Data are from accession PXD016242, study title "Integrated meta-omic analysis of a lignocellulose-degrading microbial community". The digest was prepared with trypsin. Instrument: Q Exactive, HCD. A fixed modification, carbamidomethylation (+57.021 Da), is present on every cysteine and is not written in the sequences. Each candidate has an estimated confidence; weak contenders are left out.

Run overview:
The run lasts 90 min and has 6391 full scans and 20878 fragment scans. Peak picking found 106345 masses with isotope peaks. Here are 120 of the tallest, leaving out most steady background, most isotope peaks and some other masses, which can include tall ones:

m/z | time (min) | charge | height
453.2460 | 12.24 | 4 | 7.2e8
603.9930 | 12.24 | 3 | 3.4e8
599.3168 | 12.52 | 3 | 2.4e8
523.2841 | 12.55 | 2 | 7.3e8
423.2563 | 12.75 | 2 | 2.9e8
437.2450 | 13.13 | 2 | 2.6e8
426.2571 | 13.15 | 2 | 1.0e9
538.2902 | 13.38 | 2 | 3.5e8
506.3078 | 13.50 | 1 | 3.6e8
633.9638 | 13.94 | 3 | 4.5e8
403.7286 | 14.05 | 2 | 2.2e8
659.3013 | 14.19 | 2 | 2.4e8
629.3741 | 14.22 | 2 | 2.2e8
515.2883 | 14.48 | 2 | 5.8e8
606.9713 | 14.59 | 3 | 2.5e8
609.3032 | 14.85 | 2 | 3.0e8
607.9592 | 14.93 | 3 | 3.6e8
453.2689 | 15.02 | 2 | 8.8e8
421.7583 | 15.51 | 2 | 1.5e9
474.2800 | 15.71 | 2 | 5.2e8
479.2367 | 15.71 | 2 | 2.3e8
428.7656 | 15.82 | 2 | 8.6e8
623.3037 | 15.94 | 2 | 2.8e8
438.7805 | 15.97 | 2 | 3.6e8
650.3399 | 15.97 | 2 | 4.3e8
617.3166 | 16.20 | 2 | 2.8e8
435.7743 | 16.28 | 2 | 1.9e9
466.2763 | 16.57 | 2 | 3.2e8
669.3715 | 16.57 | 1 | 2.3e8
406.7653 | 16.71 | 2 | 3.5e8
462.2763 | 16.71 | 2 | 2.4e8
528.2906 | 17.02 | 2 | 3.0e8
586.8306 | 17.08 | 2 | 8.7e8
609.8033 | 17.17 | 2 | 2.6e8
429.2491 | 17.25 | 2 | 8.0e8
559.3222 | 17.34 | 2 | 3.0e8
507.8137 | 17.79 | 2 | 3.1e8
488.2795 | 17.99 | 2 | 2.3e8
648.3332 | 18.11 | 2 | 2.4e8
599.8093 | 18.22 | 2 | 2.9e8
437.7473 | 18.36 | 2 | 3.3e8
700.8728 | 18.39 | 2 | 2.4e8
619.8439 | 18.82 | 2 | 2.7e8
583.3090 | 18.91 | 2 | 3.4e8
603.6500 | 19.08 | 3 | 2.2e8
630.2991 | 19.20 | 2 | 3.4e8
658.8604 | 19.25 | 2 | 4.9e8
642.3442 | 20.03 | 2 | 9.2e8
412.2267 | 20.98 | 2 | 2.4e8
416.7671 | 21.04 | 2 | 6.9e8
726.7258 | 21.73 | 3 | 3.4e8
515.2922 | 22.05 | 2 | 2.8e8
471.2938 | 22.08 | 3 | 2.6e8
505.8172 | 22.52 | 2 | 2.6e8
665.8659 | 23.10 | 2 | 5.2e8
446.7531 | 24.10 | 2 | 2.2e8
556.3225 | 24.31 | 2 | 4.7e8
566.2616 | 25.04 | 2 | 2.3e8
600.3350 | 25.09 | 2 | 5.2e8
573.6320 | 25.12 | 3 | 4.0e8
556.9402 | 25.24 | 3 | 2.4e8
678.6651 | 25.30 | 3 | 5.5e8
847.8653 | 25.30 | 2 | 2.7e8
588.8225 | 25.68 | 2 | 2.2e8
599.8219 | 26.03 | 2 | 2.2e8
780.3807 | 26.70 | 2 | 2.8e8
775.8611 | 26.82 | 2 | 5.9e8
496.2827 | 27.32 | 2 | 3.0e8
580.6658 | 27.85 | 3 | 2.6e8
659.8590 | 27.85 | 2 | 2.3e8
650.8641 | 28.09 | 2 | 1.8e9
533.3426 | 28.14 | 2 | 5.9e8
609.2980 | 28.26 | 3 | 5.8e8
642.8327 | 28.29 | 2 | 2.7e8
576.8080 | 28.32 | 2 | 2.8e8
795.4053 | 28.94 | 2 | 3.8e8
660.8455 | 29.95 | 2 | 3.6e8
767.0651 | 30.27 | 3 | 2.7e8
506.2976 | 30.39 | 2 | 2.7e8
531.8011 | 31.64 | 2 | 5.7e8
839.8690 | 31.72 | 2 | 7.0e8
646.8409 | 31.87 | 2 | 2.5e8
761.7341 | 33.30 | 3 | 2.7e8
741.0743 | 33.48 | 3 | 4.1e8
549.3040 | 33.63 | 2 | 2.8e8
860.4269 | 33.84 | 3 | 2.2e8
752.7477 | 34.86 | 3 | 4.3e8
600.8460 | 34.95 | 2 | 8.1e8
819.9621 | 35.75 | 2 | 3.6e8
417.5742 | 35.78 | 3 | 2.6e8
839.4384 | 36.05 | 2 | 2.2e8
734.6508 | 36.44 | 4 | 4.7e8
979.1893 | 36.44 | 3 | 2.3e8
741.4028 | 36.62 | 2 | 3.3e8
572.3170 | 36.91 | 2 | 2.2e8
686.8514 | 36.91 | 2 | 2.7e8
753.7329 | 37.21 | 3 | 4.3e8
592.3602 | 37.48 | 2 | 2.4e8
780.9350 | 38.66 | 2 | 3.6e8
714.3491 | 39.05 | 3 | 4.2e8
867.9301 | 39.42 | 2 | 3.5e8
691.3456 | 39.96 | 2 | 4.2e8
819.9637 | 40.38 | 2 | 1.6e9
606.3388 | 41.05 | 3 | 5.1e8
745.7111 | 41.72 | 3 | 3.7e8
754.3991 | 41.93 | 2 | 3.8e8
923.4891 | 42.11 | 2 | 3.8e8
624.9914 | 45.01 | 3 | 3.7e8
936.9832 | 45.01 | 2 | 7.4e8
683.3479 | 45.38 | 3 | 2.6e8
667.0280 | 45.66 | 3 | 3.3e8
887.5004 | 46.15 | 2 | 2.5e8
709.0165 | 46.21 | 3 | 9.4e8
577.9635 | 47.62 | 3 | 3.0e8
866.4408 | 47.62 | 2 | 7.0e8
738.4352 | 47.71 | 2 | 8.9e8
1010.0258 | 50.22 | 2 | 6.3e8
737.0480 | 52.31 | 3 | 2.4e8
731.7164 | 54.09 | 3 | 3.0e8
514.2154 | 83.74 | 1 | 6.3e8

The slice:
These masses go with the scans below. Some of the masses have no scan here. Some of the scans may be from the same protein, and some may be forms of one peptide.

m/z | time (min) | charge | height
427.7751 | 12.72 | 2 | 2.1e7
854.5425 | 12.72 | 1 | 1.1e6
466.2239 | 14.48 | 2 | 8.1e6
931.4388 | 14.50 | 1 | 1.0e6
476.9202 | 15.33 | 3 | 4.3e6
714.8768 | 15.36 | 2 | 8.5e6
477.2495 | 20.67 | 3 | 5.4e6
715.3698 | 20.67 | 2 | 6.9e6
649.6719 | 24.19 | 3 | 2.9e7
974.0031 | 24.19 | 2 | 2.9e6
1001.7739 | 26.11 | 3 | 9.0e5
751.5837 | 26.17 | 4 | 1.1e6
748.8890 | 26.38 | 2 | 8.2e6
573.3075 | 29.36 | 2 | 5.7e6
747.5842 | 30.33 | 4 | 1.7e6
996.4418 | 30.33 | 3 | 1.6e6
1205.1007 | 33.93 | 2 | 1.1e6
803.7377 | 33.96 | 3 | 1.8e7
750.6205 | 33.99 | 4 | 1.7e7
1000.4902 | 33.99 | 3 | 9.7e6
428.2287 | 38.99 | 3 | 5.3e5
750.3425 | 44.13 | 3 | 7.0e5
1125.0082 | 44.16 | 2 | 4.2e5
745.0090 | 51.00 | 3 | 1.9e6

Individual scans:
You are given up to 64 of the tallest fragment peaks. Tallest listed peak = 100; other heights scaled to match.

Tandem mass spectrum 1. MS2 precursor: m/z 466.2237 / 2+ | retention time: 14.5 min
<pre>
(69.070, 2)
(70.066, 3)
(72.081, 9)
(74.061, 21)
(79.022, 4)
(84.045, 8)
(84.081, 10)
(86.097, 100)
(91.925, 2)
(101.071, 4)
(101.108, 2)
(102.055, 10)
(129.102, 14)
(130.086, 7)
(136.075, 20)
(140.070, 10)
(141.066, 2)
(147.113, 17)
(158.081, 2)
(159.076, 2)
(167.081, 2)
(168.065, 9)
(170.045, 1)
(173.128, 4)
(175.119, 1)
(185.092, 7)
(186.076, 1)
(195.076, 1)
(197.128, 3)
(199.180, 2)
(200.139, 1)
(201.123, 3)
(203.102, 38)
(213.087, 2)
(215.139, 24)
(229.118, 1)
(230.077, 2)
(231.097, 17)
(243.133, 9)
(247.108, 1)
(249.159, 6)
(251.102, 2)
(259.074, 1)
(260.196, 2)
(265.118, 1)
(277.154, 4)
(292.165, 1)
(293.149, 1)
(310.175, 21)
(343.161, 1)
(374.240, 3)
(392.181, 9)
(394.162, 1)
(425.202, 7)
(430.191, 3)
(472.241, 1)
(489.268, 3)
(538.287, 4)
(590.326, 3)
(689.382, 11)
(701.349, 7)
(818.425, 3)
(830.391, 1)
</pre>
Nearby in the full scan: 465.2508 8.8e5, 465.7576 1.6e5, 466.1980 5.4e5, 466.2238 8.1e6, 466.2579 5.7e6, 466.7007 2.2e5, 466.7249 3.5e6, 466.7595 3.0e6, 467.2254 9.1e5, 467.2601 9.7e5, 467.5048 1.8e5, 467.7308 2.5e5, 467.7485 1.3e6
Ranked matches: {"TEYLDYK": 0.99}
Source protein: Gamma-glutamyl phosphate reductase (proA, A3DC22, Acetivibrio thermocellus)
Fragment assignments: 86.10 [imm L/I], 203.10 [a2], 74.06 [a1], 310.18 [y2], 136.08 [imm Y], 231.10 [b2], 147.11 [y1], 129.10 [y1-H2O], 102.06 [imm E], 84.08 [imm K-NH3], 392.18 [internal YLD], 84.05 [imm E-H2O], 701.35 [y5], 425.20 [y3], 130.09 [y1-NH3], 249.16 [internal YL-CO], 277.15 [internal YL], 538.29 [y4], 201.12 [internal LD-CO], 213.09 [b2-H2O], 101.11 [imm K], 292.17 [y2-H2O], 229.12 [internal LD], 830.39 [y6], 394.16 [b3], 293.15 [y2-NH3]

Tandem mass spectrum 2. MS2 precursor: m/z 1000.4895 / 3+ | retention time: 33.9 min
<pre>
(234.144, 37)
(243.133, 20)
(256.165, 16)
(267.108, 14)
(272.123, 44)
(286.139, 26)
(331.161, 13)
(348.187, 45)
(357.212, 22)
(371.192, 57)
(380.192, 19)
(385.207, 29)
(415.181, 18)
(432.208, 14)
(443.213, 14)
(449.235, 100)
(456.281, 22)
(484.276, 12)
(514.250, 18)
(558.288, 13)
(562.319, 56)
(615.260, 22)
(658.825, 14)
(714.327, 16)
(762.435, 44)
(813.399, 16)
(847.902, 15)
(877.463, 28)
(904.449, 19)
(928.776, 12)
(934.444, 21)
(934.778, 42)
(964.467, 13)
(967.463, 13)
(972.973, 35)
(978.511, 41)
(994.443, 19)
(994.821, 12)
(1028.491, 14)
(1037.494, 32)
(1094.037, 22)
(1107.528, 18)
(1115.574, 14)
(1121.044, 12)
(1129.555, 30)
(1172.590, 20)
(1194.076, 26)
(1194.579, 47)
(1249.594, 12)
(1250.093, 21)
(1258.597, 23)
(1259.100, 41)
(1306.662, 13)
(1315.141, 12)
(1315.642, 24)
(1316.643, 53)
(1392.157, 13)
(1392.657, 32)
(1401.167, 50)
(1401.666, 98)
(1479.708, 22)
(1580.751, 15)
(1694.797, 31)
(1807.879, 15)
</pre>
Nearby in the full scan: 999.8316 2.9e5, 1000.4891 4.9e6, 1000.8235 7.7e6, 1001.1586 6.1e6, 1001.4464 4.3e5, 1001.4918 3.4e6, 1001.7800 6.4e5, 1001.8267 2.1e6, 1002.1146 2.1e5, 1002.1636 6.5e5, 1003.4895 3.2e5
Ranked matches: {"VVGDLEEAIEHINTYGSGHTDSIITNSK": 0.99}
Source protein: Gamma-glutamyl phosphate reductase (proA, A3DC22, Acetivibrio thermocellus)
Fragment assignments: 449.24 [y4], 1401.67 [y26^2 isotope], 371.19 [b4], 562.32 [y5], 1316.64 [y13], 1401.17 [y26^2], 1194.58 [y22^2 isotope], 348.19 [y3], 272.12 [internal VGD], 762.44 [y7], 978.51 [y9], 1259.10 [y23^2 isotope], 234.14 [y2], 972.97 [y18^2], 1392.66 [y26-NH3^2], 1037.49 [y19^2], 1694.80 [y16], 1129.56 [y21^2], 385.21 [internal VGDL], 877.46 [y8], 1194.08 [y22^2], 286.14 [internal GDL], 1315.64 [y24^2 isotope], 1258.60 [y23^2], 1479.71 [y14], 456.28 [a5], 1094.04 [y20^2], 1250.09 [y23-NH3^2], 934.44 [b18-NH3^2], 243.13 [internal LE], 1172.59 [y11], 904.45 [y17^2], 380.19 [internal IEH], 415.18 [internal GDLE], 256.17 [b3], 813.40 [b8], 847.90 [y16^2], 1580.75 [y15], 1807.88 [y17], 432.21 [y4-NH3], 1115.57 [y10], 443.21 [internal LEEA], 658.83 [y13^2], 1028.49 [y19-H2O^2], 267.11 [internal EH], 967.46 [y27^3], 1392.16 [y26-H2O^2], 331.16 [y3-NH3], 964.47 [y18-NH3^2], 558.29 [y10^2], 1121.04 [y21-NH3^2], 994.82 [precursor-NH3^3], 1315.14 [y24^2], 484.28 [b5], 1249.59 [y23-H2O^2]

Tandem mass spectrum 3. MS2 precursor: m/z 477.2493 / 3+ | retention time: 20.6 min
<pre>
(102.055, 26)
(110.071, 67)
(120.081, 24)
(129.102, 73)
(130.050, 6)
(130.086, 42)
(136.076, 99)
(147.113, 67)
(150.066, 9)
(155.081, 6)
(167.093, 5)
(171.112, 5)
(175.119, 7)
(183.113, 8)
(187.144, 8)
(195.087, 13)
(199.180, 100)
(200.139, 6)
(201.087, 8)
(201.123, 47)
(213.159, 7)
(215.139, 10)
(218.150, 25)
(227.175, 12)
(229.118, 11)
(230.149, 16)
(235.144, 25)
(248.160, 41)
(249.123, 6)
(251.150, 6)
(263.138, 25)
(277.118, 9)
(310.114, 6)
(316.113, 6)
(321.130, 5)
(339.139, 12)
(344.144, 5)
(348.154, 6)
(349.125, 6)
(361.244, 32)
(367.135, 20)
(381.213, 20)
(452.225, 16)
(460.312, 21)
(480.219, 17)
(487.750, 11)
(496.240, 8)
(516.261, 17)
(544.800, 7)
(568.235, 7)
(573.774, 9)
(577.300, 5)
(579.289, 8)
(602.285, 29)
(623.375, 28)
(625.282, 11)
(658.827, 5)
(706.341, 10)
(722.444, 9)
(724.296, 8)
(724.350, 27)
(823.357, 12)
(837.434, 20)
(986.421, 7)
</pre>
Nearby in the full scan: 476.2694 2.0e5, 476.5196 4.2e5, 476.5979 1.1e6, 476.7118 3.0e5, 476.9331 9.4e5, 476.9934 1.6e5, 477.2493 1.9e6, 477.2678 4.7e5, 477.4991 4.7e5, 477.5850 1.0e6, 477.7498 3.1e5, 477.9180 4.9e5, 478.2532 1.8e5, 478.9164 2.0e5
Ranked matches: {"LIGN[Deamidated]GHIVEDYAK": 0.99}
Source protein: Gamma-glutamyl phosphate reductase (proA, A3DC22, Acetivibrio thermocellus)
Fragment assignments: 199.18 [a2], 136.08 [imm Y], 129.10 [y1-H2O], 147.11 [y1], 110.07 [imm H], 201.12 [y2-NH3], 130.09 [y1-NH3], 602.29 [y11^2], 724.35 [y6], 102.06 [imm E], 218.15 [y2], 837.43 [y7], 381.21 [y3], 367.14 [internal GN[Deamidated]GH], 516.26 [y9^2], 195.09 [internal GH], 227.18 [b2], 487.75 [y8^2], 229.12 [internal VE], 625.28 [y5], 706.34 [y6-H2O], 573.77 [y10^2], 496.24 [y4], 213.16 [internal IV], 251.15 [internal HI], 200.14 [y2-H2O], 310.11 [internal N[Deamidated]GH], 344.14 [internal VED], 658.83 [y12^2], 171.11 [internal IG], 167.09 [internal GH-CO]

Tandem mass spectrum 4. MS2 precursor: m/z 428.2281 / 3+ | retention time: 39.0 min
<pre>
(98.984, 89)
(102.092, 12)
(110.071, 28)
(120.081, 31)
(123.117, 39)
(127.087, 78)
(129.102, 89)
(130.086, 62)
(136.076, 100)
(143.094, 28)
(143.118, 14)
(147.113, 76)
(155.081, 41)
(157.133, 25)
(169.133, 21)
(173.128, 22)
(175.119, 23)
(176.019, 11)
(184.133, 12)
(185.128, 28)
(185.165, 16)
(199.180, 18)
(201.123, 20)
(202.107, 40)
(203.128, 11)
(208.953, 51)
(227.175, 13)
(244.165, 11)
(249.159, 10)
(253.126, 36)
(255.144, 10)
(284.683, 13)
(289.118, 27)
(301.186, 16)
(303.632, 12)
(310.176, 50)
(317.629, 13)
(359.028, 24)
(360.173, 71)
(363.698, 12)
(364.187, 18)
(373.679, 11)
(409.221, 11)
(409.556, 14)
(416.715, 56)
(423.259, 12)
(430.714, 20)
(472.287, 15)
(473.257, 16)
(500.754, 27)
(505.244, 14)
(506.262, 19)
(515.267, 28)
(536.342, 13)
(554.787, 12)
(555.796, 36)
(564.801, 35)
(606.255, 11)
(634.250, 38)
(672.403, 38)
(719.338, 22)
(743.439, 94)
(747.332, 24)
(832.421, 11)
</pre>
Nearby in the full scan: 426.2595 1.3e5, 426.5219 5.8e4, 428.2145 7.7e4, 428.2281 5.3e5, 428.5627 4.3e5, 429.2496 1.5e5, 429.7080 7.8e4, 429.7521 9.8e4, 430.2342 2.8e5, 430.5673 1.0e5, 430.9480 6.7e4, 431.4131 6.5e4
Ranked matches: {"GPVGLDGLLIYK + a calcium ion in place of two protons (+37.947 Da) (site open)": 0.90}
Source protein: Gamma-glutamyl phosphate reductase (proA, A3DC22, Acetivibrio thermocellus)
Fragment assignments: 136.08 [imm Y], 129.10 [y1-H2O], 127.09 [a2], 147.11 [y1], 130.09 [y1-NH3], 310.18 [y2], 155.08 [b2], 634.25 [b7], 555.80 [y10-H2O^2], 564.80 [y10^2], 515.27 [y9^2], 747.33 [b8], 719.34 [a8], 506.26 [y9-H2O^2], 409.56 [y11^3 isotope], 536.34 [y4], 423.26 [y3], 409.22 [y11^3], 606.26 [a7]

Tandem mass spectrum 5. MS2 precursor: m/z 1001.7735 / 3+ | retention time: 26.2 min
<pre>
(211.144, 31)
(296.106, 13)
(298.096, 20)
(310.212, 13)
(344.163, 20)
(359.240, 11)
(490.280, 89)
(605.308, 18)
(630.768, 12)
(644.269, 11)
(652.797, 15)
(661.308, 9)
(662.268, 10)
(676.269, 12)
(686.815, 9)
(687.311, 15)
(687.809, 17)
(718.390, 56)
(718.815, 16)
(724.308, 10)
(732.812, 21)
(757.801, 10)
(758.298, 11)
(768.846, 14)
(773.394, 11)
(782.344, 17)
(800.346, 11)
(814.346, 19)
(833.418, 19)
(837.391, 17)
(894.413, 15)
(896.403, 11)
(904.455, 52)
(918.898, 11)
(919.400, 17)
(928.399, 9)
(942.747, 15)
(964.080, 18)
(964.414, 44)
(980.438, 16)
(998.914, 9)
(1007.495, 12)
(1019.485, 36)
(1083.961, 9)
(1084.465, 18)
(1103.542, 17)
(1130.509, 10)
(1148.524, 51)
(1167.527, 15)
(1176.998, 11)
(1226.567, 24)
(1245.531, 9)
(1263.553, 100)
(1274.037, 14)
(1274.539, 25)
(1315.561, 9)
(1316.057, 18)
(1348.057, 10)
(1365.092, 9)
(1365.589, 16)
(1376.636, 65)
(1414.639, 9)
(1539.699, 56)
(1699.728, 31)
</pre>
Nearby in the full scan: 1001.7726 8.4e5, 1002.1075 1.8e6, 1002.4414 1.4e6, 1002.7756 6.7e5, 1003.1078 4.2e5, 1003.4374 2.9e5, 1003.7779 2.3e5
Ranked matches: {"IPVM[Oxidation]GHADGICHCYIDEDADIDMAIR": 0.99}
Source protein: Gamma-glutamyl phosphate reductase (proA, A3DC22, Acetivibrio thermocellus)
Fragment assignments: 1263.55 [y11], 490.28 [y4], 1376.64 [y12], 1539.70 [y13], 718.39 [y6], 904.46 [y8], 1148.52 [y10], 964.41 [y25^3 isotope], 1019.49 [y9], 1699.73 [y14], 211.14 [b2], 1274.54 [y22^2 isotope], 732.81 [b13^2], 344.16 [internal PVM[Oxidation]], 298.10 [internal CH], 814.35 [b14^2], 833.42 [y7], 1084.47 [y18^2 isotope], 964.08 [y25^3], 605.31 [y5], 919.40 [b16-H2O^2], 837.39 [b8], 980.44 [precursor-CH4SO^3], 1167.53 [b11], 652.80 [b12^2], 894.41 [b9], 1274.04 [y22^2], 310.21 [b3], 1007.50 [b10], 359.24 [y3], 918.90 [y15^2], 1177.00 [y20^2], 773.39 [b8-CH4SO], 1130.51 [y10-H2O], 998.91 [y16^2], 928.40 [b16^2], 1245.53 [y21^2], 1083.96 [y18^2]

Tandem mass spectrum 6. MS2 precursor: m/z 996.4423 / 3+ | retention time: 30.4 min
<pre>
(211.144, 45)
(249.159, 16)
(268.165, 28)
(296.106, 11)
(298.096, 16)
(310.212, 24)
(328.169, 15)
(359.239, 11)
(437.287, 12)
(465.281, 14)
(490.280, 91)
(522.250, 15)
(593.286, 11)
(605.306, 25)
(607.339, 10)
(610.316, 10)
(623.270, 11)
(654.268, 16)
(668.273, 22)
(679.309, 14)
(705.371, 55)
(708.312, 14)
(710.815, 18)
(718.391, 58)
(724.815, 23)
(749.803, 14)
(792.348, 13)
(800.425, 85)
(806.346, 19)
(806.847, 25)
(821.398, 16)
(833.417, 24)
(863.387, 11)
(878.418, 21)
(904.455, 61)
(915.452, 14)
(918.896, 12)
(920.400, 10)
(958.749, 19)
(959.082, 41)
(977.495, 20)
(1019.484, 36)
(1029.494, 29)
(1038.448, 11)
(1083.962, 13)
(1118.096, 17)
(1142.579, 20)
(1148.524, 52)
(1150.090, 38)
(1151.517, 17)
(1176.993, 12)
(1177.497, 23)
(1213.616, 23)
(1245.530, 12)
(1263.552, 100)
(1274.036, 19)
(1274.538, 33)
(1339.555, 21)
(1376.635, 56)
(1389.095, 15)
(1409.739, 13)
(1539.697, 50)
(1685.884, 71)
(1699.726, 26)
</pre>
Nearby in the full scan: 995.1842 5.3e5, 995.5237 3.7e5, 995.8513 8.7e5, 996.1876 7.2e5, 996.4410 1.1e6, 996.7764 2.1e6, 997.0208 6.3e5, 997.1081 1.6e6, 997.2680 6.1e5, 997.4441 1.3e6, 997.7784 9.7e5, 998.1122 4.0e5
Against scan 5, this peptide measures about 15.99 Da lighter. The peaks in common include that scan's y12, y13, y14, y15^2, y18^2, y20^2, y21^2 and y22^2. Shifted by that mass, divided by the ion's charge: that scan's b8 to 821.40, b9 to 878.42, b13^2 to 724.82, b14^2 to 806.35, b16^2 to 920.40.
Ranked matches: {"IPVMGHADGICHCYIDEDADIDMAIR": 0.99}
Source protein: Gamma-glutamyl phosphate reductase (proA, A3DC22, Acetivibrio thermocellus)
Fragment assignments: 1263.55 [y11], 490.28 [y4], 904.46 [y8], 718.39 [y6], 1376.64 [y12], 1148.52 [y10], 1539.70 [y13], 211.14 [b2], 959.08 [y25^3 isotope], 1019.48 [y9], 1274.54 [y22^2 isotope], 1699.73 [y14], 605.31 [y5], 806.85 [b14^2 isotope], 833.42 [y7], 310.21 [b3], 724.82 [b13^2], 1177.50 [y20^2 isotope], 1339.56 [y23^2], 878.42 [b9], 806.35 [b14^2], 1274.04 [y22^2], 958.75 [y25^3], 298.10 [internal CH], 821.40 [b8], 1389.10 [y24^2], 328.17 [internal PVM], 522.25 [internal PVMGH], 1083.96 [y18^2], 1176.99 [y20^2], 918.90 [y15^2], 1245.53 [y21^2], 593.29 [internal PVMGHA], 623.27 [y11-H2O^2], 359.24 [y3], 920.40 [b16^2]

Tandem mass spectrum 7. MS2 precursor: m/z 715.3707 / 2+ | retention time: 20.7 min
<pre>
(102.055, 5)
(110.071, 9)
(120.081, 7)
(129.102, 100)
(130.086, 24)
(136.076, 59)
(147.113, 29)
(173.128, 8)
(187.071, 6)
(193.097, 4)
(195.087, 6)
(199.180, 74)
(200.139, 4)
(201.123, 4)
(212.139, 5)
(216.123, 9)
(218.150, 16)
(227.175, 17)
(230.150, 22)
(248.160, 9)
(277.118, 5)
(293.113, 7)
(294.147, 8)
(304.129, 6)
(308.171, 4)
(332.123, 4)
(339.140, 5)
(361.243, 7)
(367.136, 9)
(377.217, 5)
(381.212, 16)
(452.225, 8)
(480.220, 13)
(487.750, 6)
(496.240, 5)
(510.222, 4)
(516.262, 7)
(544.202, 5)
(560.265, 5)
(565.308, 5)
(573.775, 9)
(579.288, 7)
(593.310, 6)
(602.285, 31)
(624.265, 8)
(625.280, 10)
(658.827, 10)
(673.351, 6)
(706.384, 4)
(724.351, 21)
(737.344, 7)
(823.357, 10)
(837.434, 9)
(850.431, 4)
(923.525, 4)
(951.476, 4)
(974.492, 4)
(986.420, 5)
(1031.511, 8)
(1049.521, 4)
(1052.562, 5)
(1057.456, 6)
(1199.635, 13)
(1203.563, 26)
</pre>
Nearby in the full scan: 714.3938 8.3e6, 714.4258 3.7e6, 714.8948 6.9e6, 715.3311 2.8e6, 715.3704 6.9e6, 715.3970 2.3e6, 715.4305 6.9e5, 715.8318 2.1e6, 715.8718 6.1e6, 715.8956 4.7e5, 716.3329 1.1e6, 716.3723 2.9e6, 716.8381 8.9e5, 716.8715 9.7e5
The same neutral mass as scan 3, at another charge and at about the same time. Shared peaks include scan 3's y5, y6, y7, y8^2, y9^2, y10^2, y11^2 and y12^2.
Ranked matches: {"LIGN[Deamidated]GHIVEDYAK": 0.99}
Source protein: Gamma-glutamyl phosphate reductase (proA, A3DC22, Acetivibrio thermocellus)
Fragment assignments: 129.10 [y1-H2O], 199.18 [a2], 136.08 [imm Y], 602.29 [y11^2], 147.11 [y1], 1203.56 [y11], 130.09 [y1-NH3], 724.35 [y6], 227.18 [b2], 218.15 [y2], 381.21 [y3], 625.28 [y5], 658.83 [y12^2], 110.07 [imm H], 837.43 [y7], 367.14 [internal GN[Deamidated]GH], 573.78 [y10^2], 1031.51 [y9], 516.26 [y9^2], 487.75 [y8^2], 195.09 [internal GH], 496.24 [y4], 102.06 [imm E], 1049.52 [b10], 308.17 [internal GHI], 706.38 [b7], 200.14 [y2-H2O], 974.49 [y8], 201.12 [y2-NH3]

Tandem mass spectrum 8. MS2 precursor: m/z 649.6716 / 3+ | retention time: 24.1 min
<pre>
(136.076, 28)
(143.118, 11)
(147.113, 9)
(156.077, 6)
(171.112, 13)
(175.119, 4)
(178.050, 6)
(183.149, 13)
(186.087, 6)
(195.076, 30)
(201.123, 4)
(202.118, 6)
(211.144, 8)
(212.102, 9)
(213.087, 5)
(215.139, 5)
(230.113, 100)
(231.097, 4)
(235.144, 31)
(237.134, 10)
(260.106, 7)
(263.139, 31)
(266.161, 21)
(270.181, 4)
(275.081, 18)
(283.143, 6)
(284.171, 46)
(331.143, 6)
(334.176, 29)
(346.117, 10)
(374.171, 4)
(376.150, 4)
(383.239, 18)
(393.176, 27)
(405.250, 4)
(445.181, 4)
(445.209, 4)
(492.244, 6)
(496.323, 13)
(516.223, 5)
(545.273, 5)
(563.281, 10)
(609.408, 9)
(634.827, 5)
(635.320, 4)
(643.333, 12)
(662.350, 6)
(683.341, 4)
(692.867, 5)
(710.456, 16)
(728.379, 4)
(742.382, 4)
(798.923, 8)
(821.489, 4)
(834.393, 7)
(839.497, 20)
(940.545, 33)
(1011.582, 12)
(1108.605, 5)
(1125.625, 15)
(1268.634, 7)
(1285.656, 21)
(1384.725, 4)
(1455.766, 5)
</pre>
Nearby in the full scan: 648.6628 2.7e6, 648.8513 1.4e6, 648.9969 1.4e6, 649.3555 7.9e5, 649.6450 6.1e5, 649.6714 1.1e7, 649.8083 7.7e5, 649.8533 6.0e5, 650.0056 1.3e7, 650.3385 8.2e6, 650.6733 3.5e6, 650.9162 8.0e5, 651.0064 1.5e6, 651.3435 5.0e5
Ranked matches: {"TQYVAVCNATETLLVHK": 0.99}
Source protein: Gamma-glutamyl phosphate reductase (proA, A3DC22, Acetivibrio thermocellus)
Fragment assignments: 230.11 [b2], 284.17 [y2], 940.55 [y8], 263.14 [internal YV], 235.14 [internal YV-CO], 334.18 [internal YVA], 136.08 [imm Y], 393.18 [b3], 1285.66 [y11], 266.16 [y2-H2O], 839.50 [y7], 275.08 [internal CN], 383.24 [y3], 710.46 [y6], 1125.63 [y10], 171.11 [internal VA], 496.32 [y4], 643.33 [y11^2], 1011.58 [y9], 143.12 [internal VA-CO], 563.28 [b5], 346.12 [internal CNA], 237.13 [internal VH], 212.10 [b2-H2O], 147.11 [y1], 609.41 [y5], 260.11 [internal VC], 1268.63 [y11-NH3], 662.35 [b6], 492.24 [b4], 331.14 [internal AVC], 202.12 [a2], 186.09 [internal NA], 1455.77 [y13], 1108.61 [y10-NH3], 692.87 [y12^2], 213.09 [b2-NH3], 215.14 [internal TL], 545.27 [b5-H2O], 270.18 [internal VAV], 821.49 [y7-H2O], 1384.73 [y12], 728.38 [y13^2], 376.15 [b3-NH3], 231.10 [internal TE]

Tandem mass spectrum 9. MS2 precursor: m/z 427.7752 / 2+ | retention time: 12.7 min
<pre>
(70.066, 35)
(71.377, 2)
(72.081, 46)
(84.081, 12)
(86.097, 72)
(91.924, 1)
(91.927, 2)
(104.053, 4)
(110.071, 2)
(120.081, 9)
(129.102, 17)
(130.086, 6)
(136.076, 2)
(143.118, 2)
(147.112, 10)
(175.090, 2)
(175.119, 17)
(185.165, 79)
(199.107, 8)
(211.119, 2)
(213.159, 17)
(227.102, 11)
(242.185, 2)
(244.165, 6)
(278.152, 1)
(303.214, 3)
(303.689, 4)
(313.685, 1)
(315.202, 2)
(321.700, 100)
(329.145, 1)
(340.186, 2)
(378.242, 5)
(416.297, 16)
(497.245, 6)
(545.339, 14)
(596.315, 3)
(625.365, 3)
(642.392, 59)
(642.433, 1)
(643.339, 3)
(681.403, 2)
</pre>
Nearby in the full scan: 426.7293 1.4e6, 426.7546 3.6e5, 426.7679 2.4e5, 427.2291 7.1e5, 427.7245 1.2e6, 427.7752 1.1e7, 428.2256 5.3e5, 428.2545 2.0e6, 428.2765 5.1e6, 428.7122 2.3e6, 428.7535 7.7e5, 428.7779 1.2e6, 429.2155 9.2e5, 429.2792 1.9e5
Ranked matches: {"VLPELKR": 0.95}
Source protein: Gamma-glutamyl phosphate reductase (proA, A3DC22, Acetivibrio thermocellus)
Fragment assignments: 321.70 [y5^2], 185.17 [a2], 86.10 [imm L/I], 642.39 [y5], 72.08 [imm V], 70.07 [imm P], 213.16 [b2], 175.12 [y1], 416.30 [y3], 545.34 [y4], 84.08 [imm K-NH3], 227.10 [internal PE], 199.11 [internal PE-CO], 378.24 [y6^2], 303.21 [y2], 625.37 [y5-NH3], 242.19 [internal LK], 340.19 [internal LPE]

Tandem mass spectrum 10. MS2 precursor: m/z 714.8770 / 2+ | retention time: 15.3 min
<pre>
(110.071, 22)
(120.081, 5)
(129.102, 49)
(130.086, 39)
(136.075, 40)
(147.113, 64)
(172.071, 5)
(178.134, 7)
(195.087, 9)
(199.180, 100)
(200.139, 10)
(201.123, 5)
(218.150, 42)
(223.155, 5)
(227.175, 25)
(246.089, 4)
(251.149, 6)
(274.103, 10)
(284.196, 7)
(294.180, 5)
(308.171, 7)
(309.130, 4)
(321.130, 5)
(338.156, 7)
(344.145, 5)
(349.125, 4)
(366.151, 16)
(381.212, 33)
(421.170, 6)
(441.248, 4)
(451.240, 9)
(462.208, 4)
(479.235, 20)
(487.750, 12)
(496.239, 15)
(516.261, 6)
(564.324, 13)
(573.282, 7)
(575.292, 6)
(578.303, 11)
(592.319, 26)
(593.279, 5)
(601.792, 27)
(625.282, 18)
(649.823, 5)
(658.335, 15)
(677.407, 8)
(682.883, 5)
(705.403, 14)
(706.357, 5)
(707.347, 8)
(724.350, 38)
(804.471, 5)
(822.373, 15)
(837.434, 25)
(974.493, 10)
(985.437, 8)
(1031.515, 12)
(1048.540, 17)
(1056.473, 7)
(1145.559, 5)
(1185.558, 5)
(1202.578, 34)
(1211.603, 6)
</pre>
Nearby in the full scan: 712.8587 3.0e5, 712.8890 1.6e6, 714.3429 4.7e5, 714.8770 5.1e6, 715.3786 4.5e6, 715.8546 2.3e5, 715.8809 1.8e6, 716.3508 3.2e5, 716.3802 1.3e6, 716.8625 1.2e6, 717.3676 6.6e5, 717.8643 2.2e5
Relative to scan 3, this peptide measures about 0.99 Da lighter. Recurring here: that scan's y2, y3, y4, y5, y6, y7, y8^2 and y9^2. Moved by the same mass, divided by the ion's charge: that scan's y10^2 to 573.28, y11^2 to 601.79, y12^2 to 658.34.
Ranked matches: {"LIGNGHIVEDYAK": 0.99}
Source protein: Gamma-glutamyl phosphate reductase (proA, A3DC22, Acetivibrio thermocellus)
Fragment assignments: 199.18 [a2], 147.11 [y1], 129.10 [y1-H2O], 218.15 [y2], 136.08 [imm Y], 130.09 [y1-NH3], 724.35 [y6], 1202.58 [y11], 381.21 [y3], 601.79 [y11^2], 592.32 [b6], 837.43 [y7], 227.18 [b2], 110.07 [imm H], 479.24 [y8-NH3^2], 625.28 [y5], 1048.54 [b10], 366.15 [internal GNGH], 658.34 [y12^2], 496.24 [y4], 705.40 [b7], 564.32 [a6], 1031.52 [y9], 487.75 [y8^2], 200.14 [y2-H2O], 974.49 [y8], 195.09 [internal GH], 677.41 [a7], 308.17 [internal GHI], 573.28 [y10^2], 284.20 [b3], 575.29 [b6-NH3], 1211.60 [b11], 516.26 [y9^2], 251.15 [internal HI], 706.36 [precursor-NH3^2], 804.47 [b8], 223.16 [internal HI-CO], 649.82 [y12-NH3^2], 593.28 [y11-NH3^2], 172.07 [internal GN], 1185.56 [y11-NH3], 344.15 [internal VED], 1145.56 [y10], 201.12 [y2-NH3], 309.13 [internal NGH]

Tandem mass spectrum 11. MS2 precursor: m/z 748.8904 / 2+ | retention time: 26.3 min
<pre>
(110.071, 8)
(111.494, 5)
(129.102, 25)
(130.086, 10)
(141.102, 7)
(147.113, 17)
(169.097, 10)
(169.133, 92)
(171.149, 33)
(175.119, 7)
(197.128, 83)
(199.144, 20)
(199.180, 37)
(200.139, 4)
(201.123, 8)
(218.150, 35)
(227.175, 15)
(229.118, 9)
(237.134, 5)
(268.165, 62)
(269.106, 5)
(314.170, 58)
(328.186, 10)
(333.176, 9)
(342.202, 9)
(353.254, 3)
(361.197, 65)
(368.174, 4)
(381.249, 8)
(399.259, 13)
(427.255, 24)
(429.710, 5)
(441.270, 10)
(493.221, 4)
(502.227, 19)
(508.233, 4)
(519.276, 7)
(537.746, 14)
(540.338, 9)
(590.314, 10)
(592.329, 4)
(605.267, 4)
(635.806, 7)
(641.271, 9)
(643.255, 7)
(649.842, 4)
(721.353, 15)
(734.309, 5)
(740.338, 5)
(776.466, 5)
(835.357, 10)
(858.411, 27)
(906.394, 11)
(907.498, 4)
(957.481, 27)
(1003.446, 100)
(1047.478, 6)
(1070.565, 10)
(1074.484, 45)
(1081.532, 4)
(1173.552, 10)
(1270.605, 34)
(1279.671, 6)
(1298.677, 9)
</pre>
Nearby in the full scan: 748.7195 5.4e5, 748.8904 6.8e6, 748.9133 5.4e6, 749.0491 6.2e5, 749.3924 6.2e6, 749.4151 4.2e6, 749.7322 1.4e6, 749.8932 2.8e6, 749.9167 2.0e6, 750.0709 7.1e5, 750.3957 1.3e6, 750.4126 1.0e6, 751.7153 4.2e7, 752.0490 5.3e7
Ranked matches: {"IIPVAPATEEDWR": 0.99}
Source protein: Gamma-glutamyl phosphate reductase (proA, A3DC22, Acetivibrio thermocellus)
Fragment assignments: 1003.45 [y8], 361.20 [y2], 268.17 [internal PVA], 1074.48 [y9], 199.18 [a2], 1270.61 [y11], 502.23 [y8^2], 227.18 [b2], 537.75 [y9^2], 906.39 [y7], 835.36 [y6], 1173.55 [y10], 381.25 [internal IPVA], 635.81 [y11^2], 175.12 [y1], 643.26 [internal PATEED], 734.31 [y5], 605.27 [y4], 493.22 [y8-H2O^2]
Likely also present: VVDLIVHMASVDAK, 2+, precursor 748.91. Ions: 147.11 [y1], 199.14 [b2], 218.15 [y2], 314.17 [b3], 333.18 [y3], 427.26 [b4], 519.28 [y5], 540.34 [b5], 590.31 [y6], 721.35 [y7], 776.47 [b7], 858.41 [y8], 957.48 [y9], 1070.57 [y10], 1279.67 [b12], 1298.68 [y12]

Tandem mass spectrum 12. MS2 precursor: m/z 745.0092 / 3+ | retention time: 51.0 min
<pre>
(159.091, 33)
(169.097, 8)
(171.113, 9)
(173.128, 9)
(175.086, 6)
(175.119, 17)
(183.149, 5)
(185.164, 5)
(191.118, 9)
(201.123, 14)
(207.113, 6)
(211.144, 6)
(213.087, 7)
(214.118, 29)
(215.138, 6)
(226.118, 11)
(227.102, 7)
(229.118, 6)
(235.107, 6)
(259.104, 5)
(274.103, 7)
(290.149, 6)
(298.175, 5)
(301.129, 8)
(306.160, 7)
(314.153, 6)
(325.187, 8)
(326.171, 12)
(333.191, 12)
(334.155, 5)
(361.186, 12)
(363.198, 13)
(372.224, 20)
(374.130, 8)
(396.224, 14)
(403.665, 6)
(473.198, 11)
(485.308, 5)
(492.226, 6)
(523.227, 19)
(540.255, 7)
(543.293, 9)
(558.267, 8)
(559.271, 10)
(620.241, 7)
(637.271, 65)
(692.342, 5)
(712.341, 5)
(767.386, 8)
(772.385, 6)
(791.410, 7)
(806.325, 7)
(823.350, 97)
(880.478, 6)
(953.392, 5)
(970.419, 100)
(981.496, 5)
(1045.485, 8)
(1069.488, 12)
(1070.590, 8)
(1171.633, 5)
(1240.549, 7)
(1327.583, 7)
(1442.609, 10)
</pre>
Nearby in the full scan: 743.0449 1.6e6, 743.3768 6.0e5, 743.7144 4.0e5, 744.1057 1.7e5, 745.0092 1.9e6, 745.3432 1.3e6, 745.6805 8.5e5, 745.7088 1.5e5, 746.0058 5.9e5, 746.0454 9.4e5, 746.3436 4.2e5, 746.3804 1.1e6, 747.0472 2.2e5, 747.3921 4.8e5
Ranked matches: {"AAAFMSLVDSGNVFWNCSTR": 0.99}
Source protein: Gamma-glutamyl phosphate reductase (proA, A3DC22, Acetivibrio thermocellus)
Fragment assignments: 970.42 [y7], 823.35 [y6], 637.27 [y5], 159.09 [imm W], 214.12 [b3], 523.23 [y4], 175.12 [y1], 201.12 [internal SL], 363.20 [y3], 1069.49 [y8], 361.19 [b4], 333.19 [a4], 1442.61 [y12], 173.13 [internal SL-CO], 374.13 [internal DSGN], 301.13 [internal WN], 620.24 [y5-NH3], 806.33 [y6-NH3], 1327.58 [y11], 306.16 [internal FW-CO], 1240.55 [y10], 791.41 [b8], 492.23 [b5], 290.15 [internal AAF], 403.67 [y6-NH3^2], 334.16 [internal FW], 953.39 [y7-NH3], 692.34 [b7], 259.10 [internal SGN]

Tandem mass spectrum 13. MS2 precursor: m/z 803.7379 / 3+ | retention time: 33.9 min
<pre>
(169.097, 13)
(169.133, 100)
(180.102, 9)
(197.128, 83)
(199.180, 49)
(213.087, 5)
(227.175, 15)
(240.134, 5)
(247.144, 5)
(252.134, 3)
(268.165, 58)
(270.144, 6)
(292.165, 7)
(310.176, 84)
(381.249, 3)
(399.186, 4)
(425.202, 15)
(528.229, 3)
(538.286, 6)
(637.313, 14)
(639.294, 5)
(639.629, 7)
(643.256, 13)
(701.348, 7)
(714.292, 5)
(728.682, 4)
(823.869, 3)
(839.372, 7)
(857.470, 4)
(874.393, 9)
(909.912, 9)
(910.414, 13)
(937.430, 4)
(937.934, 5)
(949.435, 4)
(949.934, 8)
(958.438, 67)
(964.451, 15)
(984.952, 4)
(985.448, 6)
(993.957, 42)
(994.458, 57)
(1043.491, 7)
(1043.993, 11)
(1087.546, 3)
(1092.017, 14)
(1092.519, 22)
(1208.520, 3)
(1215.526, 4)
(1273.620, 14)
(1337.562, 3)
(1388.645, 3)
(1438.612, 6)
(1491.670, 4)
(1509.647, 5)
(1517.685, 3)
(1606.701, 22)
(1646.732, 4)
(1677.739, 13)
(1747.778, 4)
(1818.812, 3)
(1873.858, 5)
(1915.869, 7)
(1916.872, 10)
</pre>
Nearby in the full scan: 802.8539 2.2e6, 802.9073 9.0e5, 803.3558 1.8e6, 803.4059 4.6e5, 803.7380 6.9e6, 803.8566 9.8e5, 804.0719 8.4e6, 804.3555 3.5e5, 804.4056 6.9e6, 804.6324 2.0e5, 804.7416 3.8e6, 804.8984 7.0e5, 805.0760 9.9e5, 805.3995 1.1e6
Against scan 11, the neutral mass is about 912.43 Da heavier. The peaks in common include scan 11's b2. Shifted by that mass: that scan's y1 to 1087.55 (y8 here), y2 to 1273.62 (y9 here), y4 to 1517.69 (y11 here), y5 to 1646.73 (y12 here), y6 to 1747.78 (y13 here).
Ranked matches: {"IIPVAPATEEDWRTEYLDYK": 0.99}
Source protein: Gamma-glutamyl phosphate reductase (proA, A3DC22, Acetivibrio thermocellus)
Fragment assignments: 169.13 [internal PV-CO], 310.18 [y2], 197.13 [internal PV], 958.44 [y15^2], 268.17 [internal PVA], 994.46 [y16^2 isotope], 199.18 [a2], 993.96 [y16^2], 1092.52 [y18^2 isotope], 227.18 [b2], 425.20 [y3], 637.31 [y9^2], 1092.02 [y18^2], 1273.62 [y9], 910.41 [y14^2 isotope], 169.10 [internal AP], 643.26 [internal PATEED], 1043.99 [y17^2 isotope], 1916.87 [y15 isotope], 909.91 [y14^2], 874.39 [y13^2], 949.93 [y15-H2O^2 isotope], 1043.49 [y17^2], 292.17 [y2-H2O], 1915.87 [y15], 701.35 [y5], 985.45 [y16-NH3^2], 538.29 [y4], 270.14 [internal PAT], 240.13 [internal APA], 984.95 [y16-H2O^2], 399.19 [internal PATE], 949.44 [y15-H2O^2], 1646.73 [y12], 1747.78 [y13], 1517.69 [y11], 1388.65 [y10], 528.23 [internal PATEE], 1818.81 [y14], 381.25 [internal IPVA], 252.13 [internal PAT-H2O], 823.87 [y12^2], 1087.55 [y8]

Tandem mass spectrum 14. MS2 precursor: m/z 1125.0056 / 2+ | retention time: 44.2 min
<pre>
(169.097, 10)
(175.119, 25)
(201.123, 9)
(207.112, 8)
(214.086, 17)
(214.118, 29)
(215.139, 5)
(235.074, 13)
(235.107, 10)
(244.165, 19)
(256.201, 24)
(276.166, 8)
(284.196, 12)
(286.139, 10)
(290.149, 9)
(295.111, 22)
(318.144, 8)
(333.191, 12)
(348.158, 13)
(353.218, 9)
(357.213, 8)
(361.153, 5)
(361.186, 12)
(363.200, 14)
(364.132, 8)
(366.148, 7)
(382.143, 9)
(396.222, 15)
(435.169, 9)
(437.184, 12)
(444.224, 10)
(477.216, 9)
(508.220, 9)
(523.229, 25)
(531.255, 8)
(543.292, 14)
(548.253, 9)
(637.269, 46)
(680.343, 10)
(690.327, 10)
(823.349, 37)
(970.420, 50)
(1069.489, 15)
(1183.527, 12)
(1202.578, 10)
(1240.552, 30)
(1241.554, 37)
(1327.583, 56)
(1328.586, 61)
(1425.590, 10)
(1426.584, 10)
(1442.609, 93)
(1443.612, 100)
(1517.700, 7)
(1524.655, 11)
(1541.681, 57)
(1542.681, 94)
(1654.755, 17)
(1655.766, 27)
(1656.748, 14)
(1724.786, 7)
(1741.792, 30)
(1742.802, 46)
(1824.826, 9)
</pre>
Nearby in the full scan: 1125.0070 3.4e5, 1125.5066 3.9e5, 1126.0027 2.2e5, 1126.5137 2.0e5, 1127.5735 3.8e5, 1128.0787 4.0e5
Relative to scan 12, this peptide measures about 15.99 Da heavier. Shared peaks include that scan's y4, y5, y6, y7, y8, y10, y11 and y12. Shifted by that mass: scan 12's b5 to 508.22.
Ranked matches: {"AAAFM[Oxidation]SLVDSGNVFWNCSTR": 0.99}
Source protein: Gamma-glutamyl phosphate reductase (proA, A3DC22, Acetivibrio thermocellus)
Fragment assignments: 1443.61 [y12 isotope], 1542.68 [y13 isotope], 1442.61 [y12], 1328.59 [y11 isotope], 1541.68 [y13], 1327.58 [y11], 970.42 [y7], 1742.80 [y15 isotope], 637.27 [y5], 823.35 [y6], 1241.55 [y10 isotope], 1741.79 [y15], 1240.55 [y10], 214.12 [b3], 1655.77 [y14 isotope], 523.23 [y4], 175.12 [y1], 295.11 [internal FM[Oxidation]], 1654.76 [y14], 1069.49 [y8], 363.20 [y3], 235.07 [internal M[Oxidation]S], 348.16 [internal M[Oxidation]SL], 361.19 [b4], 1183.53 [y9], 333.19 [a4], 437.18 [internal AAFM[Oxidation]], 1524.66 [y13-NH3], 1426.58 [y12-NH3 isotope], 444.22 [b5-CH4SO], 690.33 [b7-H2O], 1425.59 [y12-NH3], 1824.83 [y16-CH4SO], 201.12 [internal SL], 508.22 [b5], 382.14 [internal FM[Oxidation]S], 290.15 [internal AAF], 531.26 [b6-CH4SO], 364.13 [internal FM[Oxidation]S-H2O], 276.17 [y2], 1724.79 [y15-NH3], 366.15 [internal AFM[Oxidation]]

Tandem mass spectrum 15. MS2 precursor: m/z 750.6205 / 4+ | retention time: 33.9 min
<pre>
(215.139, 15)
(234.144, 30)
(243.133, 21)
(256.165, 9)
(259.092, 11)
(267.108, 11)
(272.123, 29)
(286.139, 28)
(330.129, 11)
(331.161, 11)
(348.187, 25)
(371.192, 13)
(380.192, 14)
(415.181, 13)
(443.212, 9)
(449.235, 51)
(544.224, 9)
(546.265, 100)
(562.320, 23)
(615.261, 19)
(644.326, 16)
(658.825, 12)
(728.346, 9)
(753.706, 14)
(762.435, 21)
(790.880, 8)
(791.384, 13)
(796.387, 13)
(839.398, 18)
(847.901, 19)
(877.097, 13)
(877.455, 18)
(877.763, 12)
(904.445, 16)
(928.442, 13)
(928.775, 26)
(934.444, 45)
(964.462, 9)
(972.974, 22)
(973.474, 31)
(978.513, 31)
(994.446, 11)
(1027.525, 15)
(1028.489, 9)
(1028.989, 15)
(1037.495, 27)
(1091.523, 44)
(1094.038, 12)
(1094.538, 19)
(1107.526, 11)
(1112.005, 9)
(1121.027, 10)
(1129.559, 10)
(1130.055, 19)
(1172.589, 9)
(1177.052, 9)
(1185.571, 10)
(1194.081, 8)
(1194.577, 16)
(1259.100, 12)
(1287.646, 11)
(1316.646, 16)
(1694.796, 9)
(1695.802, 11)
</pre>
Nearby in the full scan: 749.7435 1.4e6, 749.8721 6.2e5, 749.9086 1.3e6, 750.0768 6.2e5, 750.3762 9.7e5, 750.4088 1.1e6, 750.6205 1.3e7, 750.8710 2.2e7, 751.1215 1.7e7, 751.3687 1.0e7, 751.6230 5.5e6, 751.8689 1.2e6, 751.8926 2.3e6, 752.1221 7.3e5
The same neutral mass as scan 2, in a different charge state and at about the same time. Shared peaks include that scan's y16, y16^2, y17^2, y18^2, y19^2, y20^2, y21^2 and y22^2.
Ranked matches: {"VVGDLEEAIEHINTYGSGHTDSIITNSK": 0.99}
Source protein: Gamma-glutamyl phosphate reductase (proA, A3DC22, Acetivibrio thermocellus)
Fragment assignments: 449.24 [y4], 934.44 [y26^3], 973.47 [y18^2 isotope], 978.51 [y9], 234.14 [y2], 272.12 [internal VGD], 286.14 [internal GDL], 1037.50 [y19^2], 348.19 [y3], 562.32 [y5], 972.97 [y18^2], 243.13 [internal LE], 762.44 [y7], 1130.06 [y21^2 isotope], 847.90 [y16^2], 1094.54 [y20^2 isotope], 877.46 [y8], 839.40 [y23^3], 1316.65 [y13], 904.45 [y17^2], 1194.58 [y22^2 isotope], 644.33 [b12-H2O^2], 215.14 [internal IT], 1028.99 [y19-NH3^2], 380.19 [internal IEH], 371.19 [b4], 796.39 [y22^3], 415.18 [internal GDLE], 877.10 [y24^3], 791.38 [y15^2 isotope], 1094.04 [y20^2], 658.83 [y13^2], 259.09 [internal EE], 1695.80 [y16 isotope], 1287.65 [b12-H2O], 331.16 [y3-NH3], 267.11 [internal EH], 330.13 [internal EEA], 1129.56 [y21^2], 1185.57 [y22-NH3^2], 1028.49 [y19-H2O^2], 1172.59 [y11], 443.21 [internal LEEA], 964.46 [y18-NH3^2], 1694.80 [y16], 256.17 [b3], 1194.08 [y22^2], 790.88 [y15^2]

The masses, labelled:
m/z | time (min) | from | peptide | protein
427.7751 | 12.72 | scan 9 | VLPELKR | proA
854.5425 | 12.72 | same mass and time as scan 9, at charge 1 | VLPELKR | proA
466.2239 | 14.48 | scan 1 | TEYLDYK | proA
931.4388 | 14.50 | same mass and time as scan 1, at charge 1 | TEYLDYK | proA
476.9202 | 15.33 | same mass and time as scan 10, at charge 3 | LIGNGHIVEDYAK | proA
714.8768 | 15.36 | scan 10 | LIGNGHIVEDYAK | proA
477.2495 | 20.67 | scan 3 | LIGN[Deamidated]GHIVEDYAK | proA
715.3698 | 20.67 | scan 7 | LIGN[Deamidated]GHIVEDYAK | proA
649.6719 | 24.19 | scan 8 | TQYVAVCNATETLLVHK | proA
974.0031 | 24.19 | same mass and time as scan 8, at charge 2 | TQYVAVCNATETLLVHK | proA
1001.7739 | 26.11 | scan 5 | IPVM[Oxidation]GHADGICHCYIDEDADIDMAIR | proA
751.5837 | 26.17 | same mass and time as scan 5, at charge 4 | IPVM[Oxidation]GHADGICHCYIDEDADIDMAIR | proA
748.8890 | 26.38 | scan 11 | IIPVAPATEEDWR | proA
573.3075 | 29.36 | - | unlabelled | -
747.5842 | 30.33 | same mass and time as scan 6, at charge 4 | IPVMGHADGICHCYIDEDADIDMAIR | proA
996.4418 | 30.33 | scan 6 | IPVMGHADGICHCYIDEDADIDMAIR | proA
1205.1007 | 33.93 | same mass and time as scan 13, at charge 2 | IIPVAPATEEDWRTEYLDYK | proA
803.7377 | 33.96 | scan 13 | IIPVAPATEEDWRTEYLDYK | proA
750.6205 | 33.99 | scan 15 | VVGDLEEAIEHINTYGSGHTDSIITNSK | proA
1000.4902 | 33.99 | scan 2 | VVGDLEEAIEHINTYGSGHTDSIITNSK | proA
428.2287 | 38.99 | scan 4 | GPVGLDGLLIYK and a calcium ion in place of two protons (+37.947 Da), position not fixed by the fragments | proA
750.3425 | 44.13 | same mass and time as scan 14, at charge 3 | AAAFM[Oxidation]SLVDSGNVFWNCSTR | proA
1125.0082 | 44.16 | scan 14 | AAAFM[Oxidation]SLVDSGNVFWNCSTR | proA
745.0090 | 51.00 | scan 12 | AAAFMSLVDSGNVFWNCSTR | proA

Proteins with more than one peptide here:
- Scans 1, 2, 3, 4, 5, 6, 7, 8, 9, 10, 11, 12, 13, 14 and 15: 10 peptides of Gamma-glutamyl phosphate reductase (proA, A3DC22, Acetivibrio thermocellus). These scans cover residues 214-239, 246-262, 268-274, 292-311, 316-343, 346-365, 389-400 and 403-415 of its 431 residues.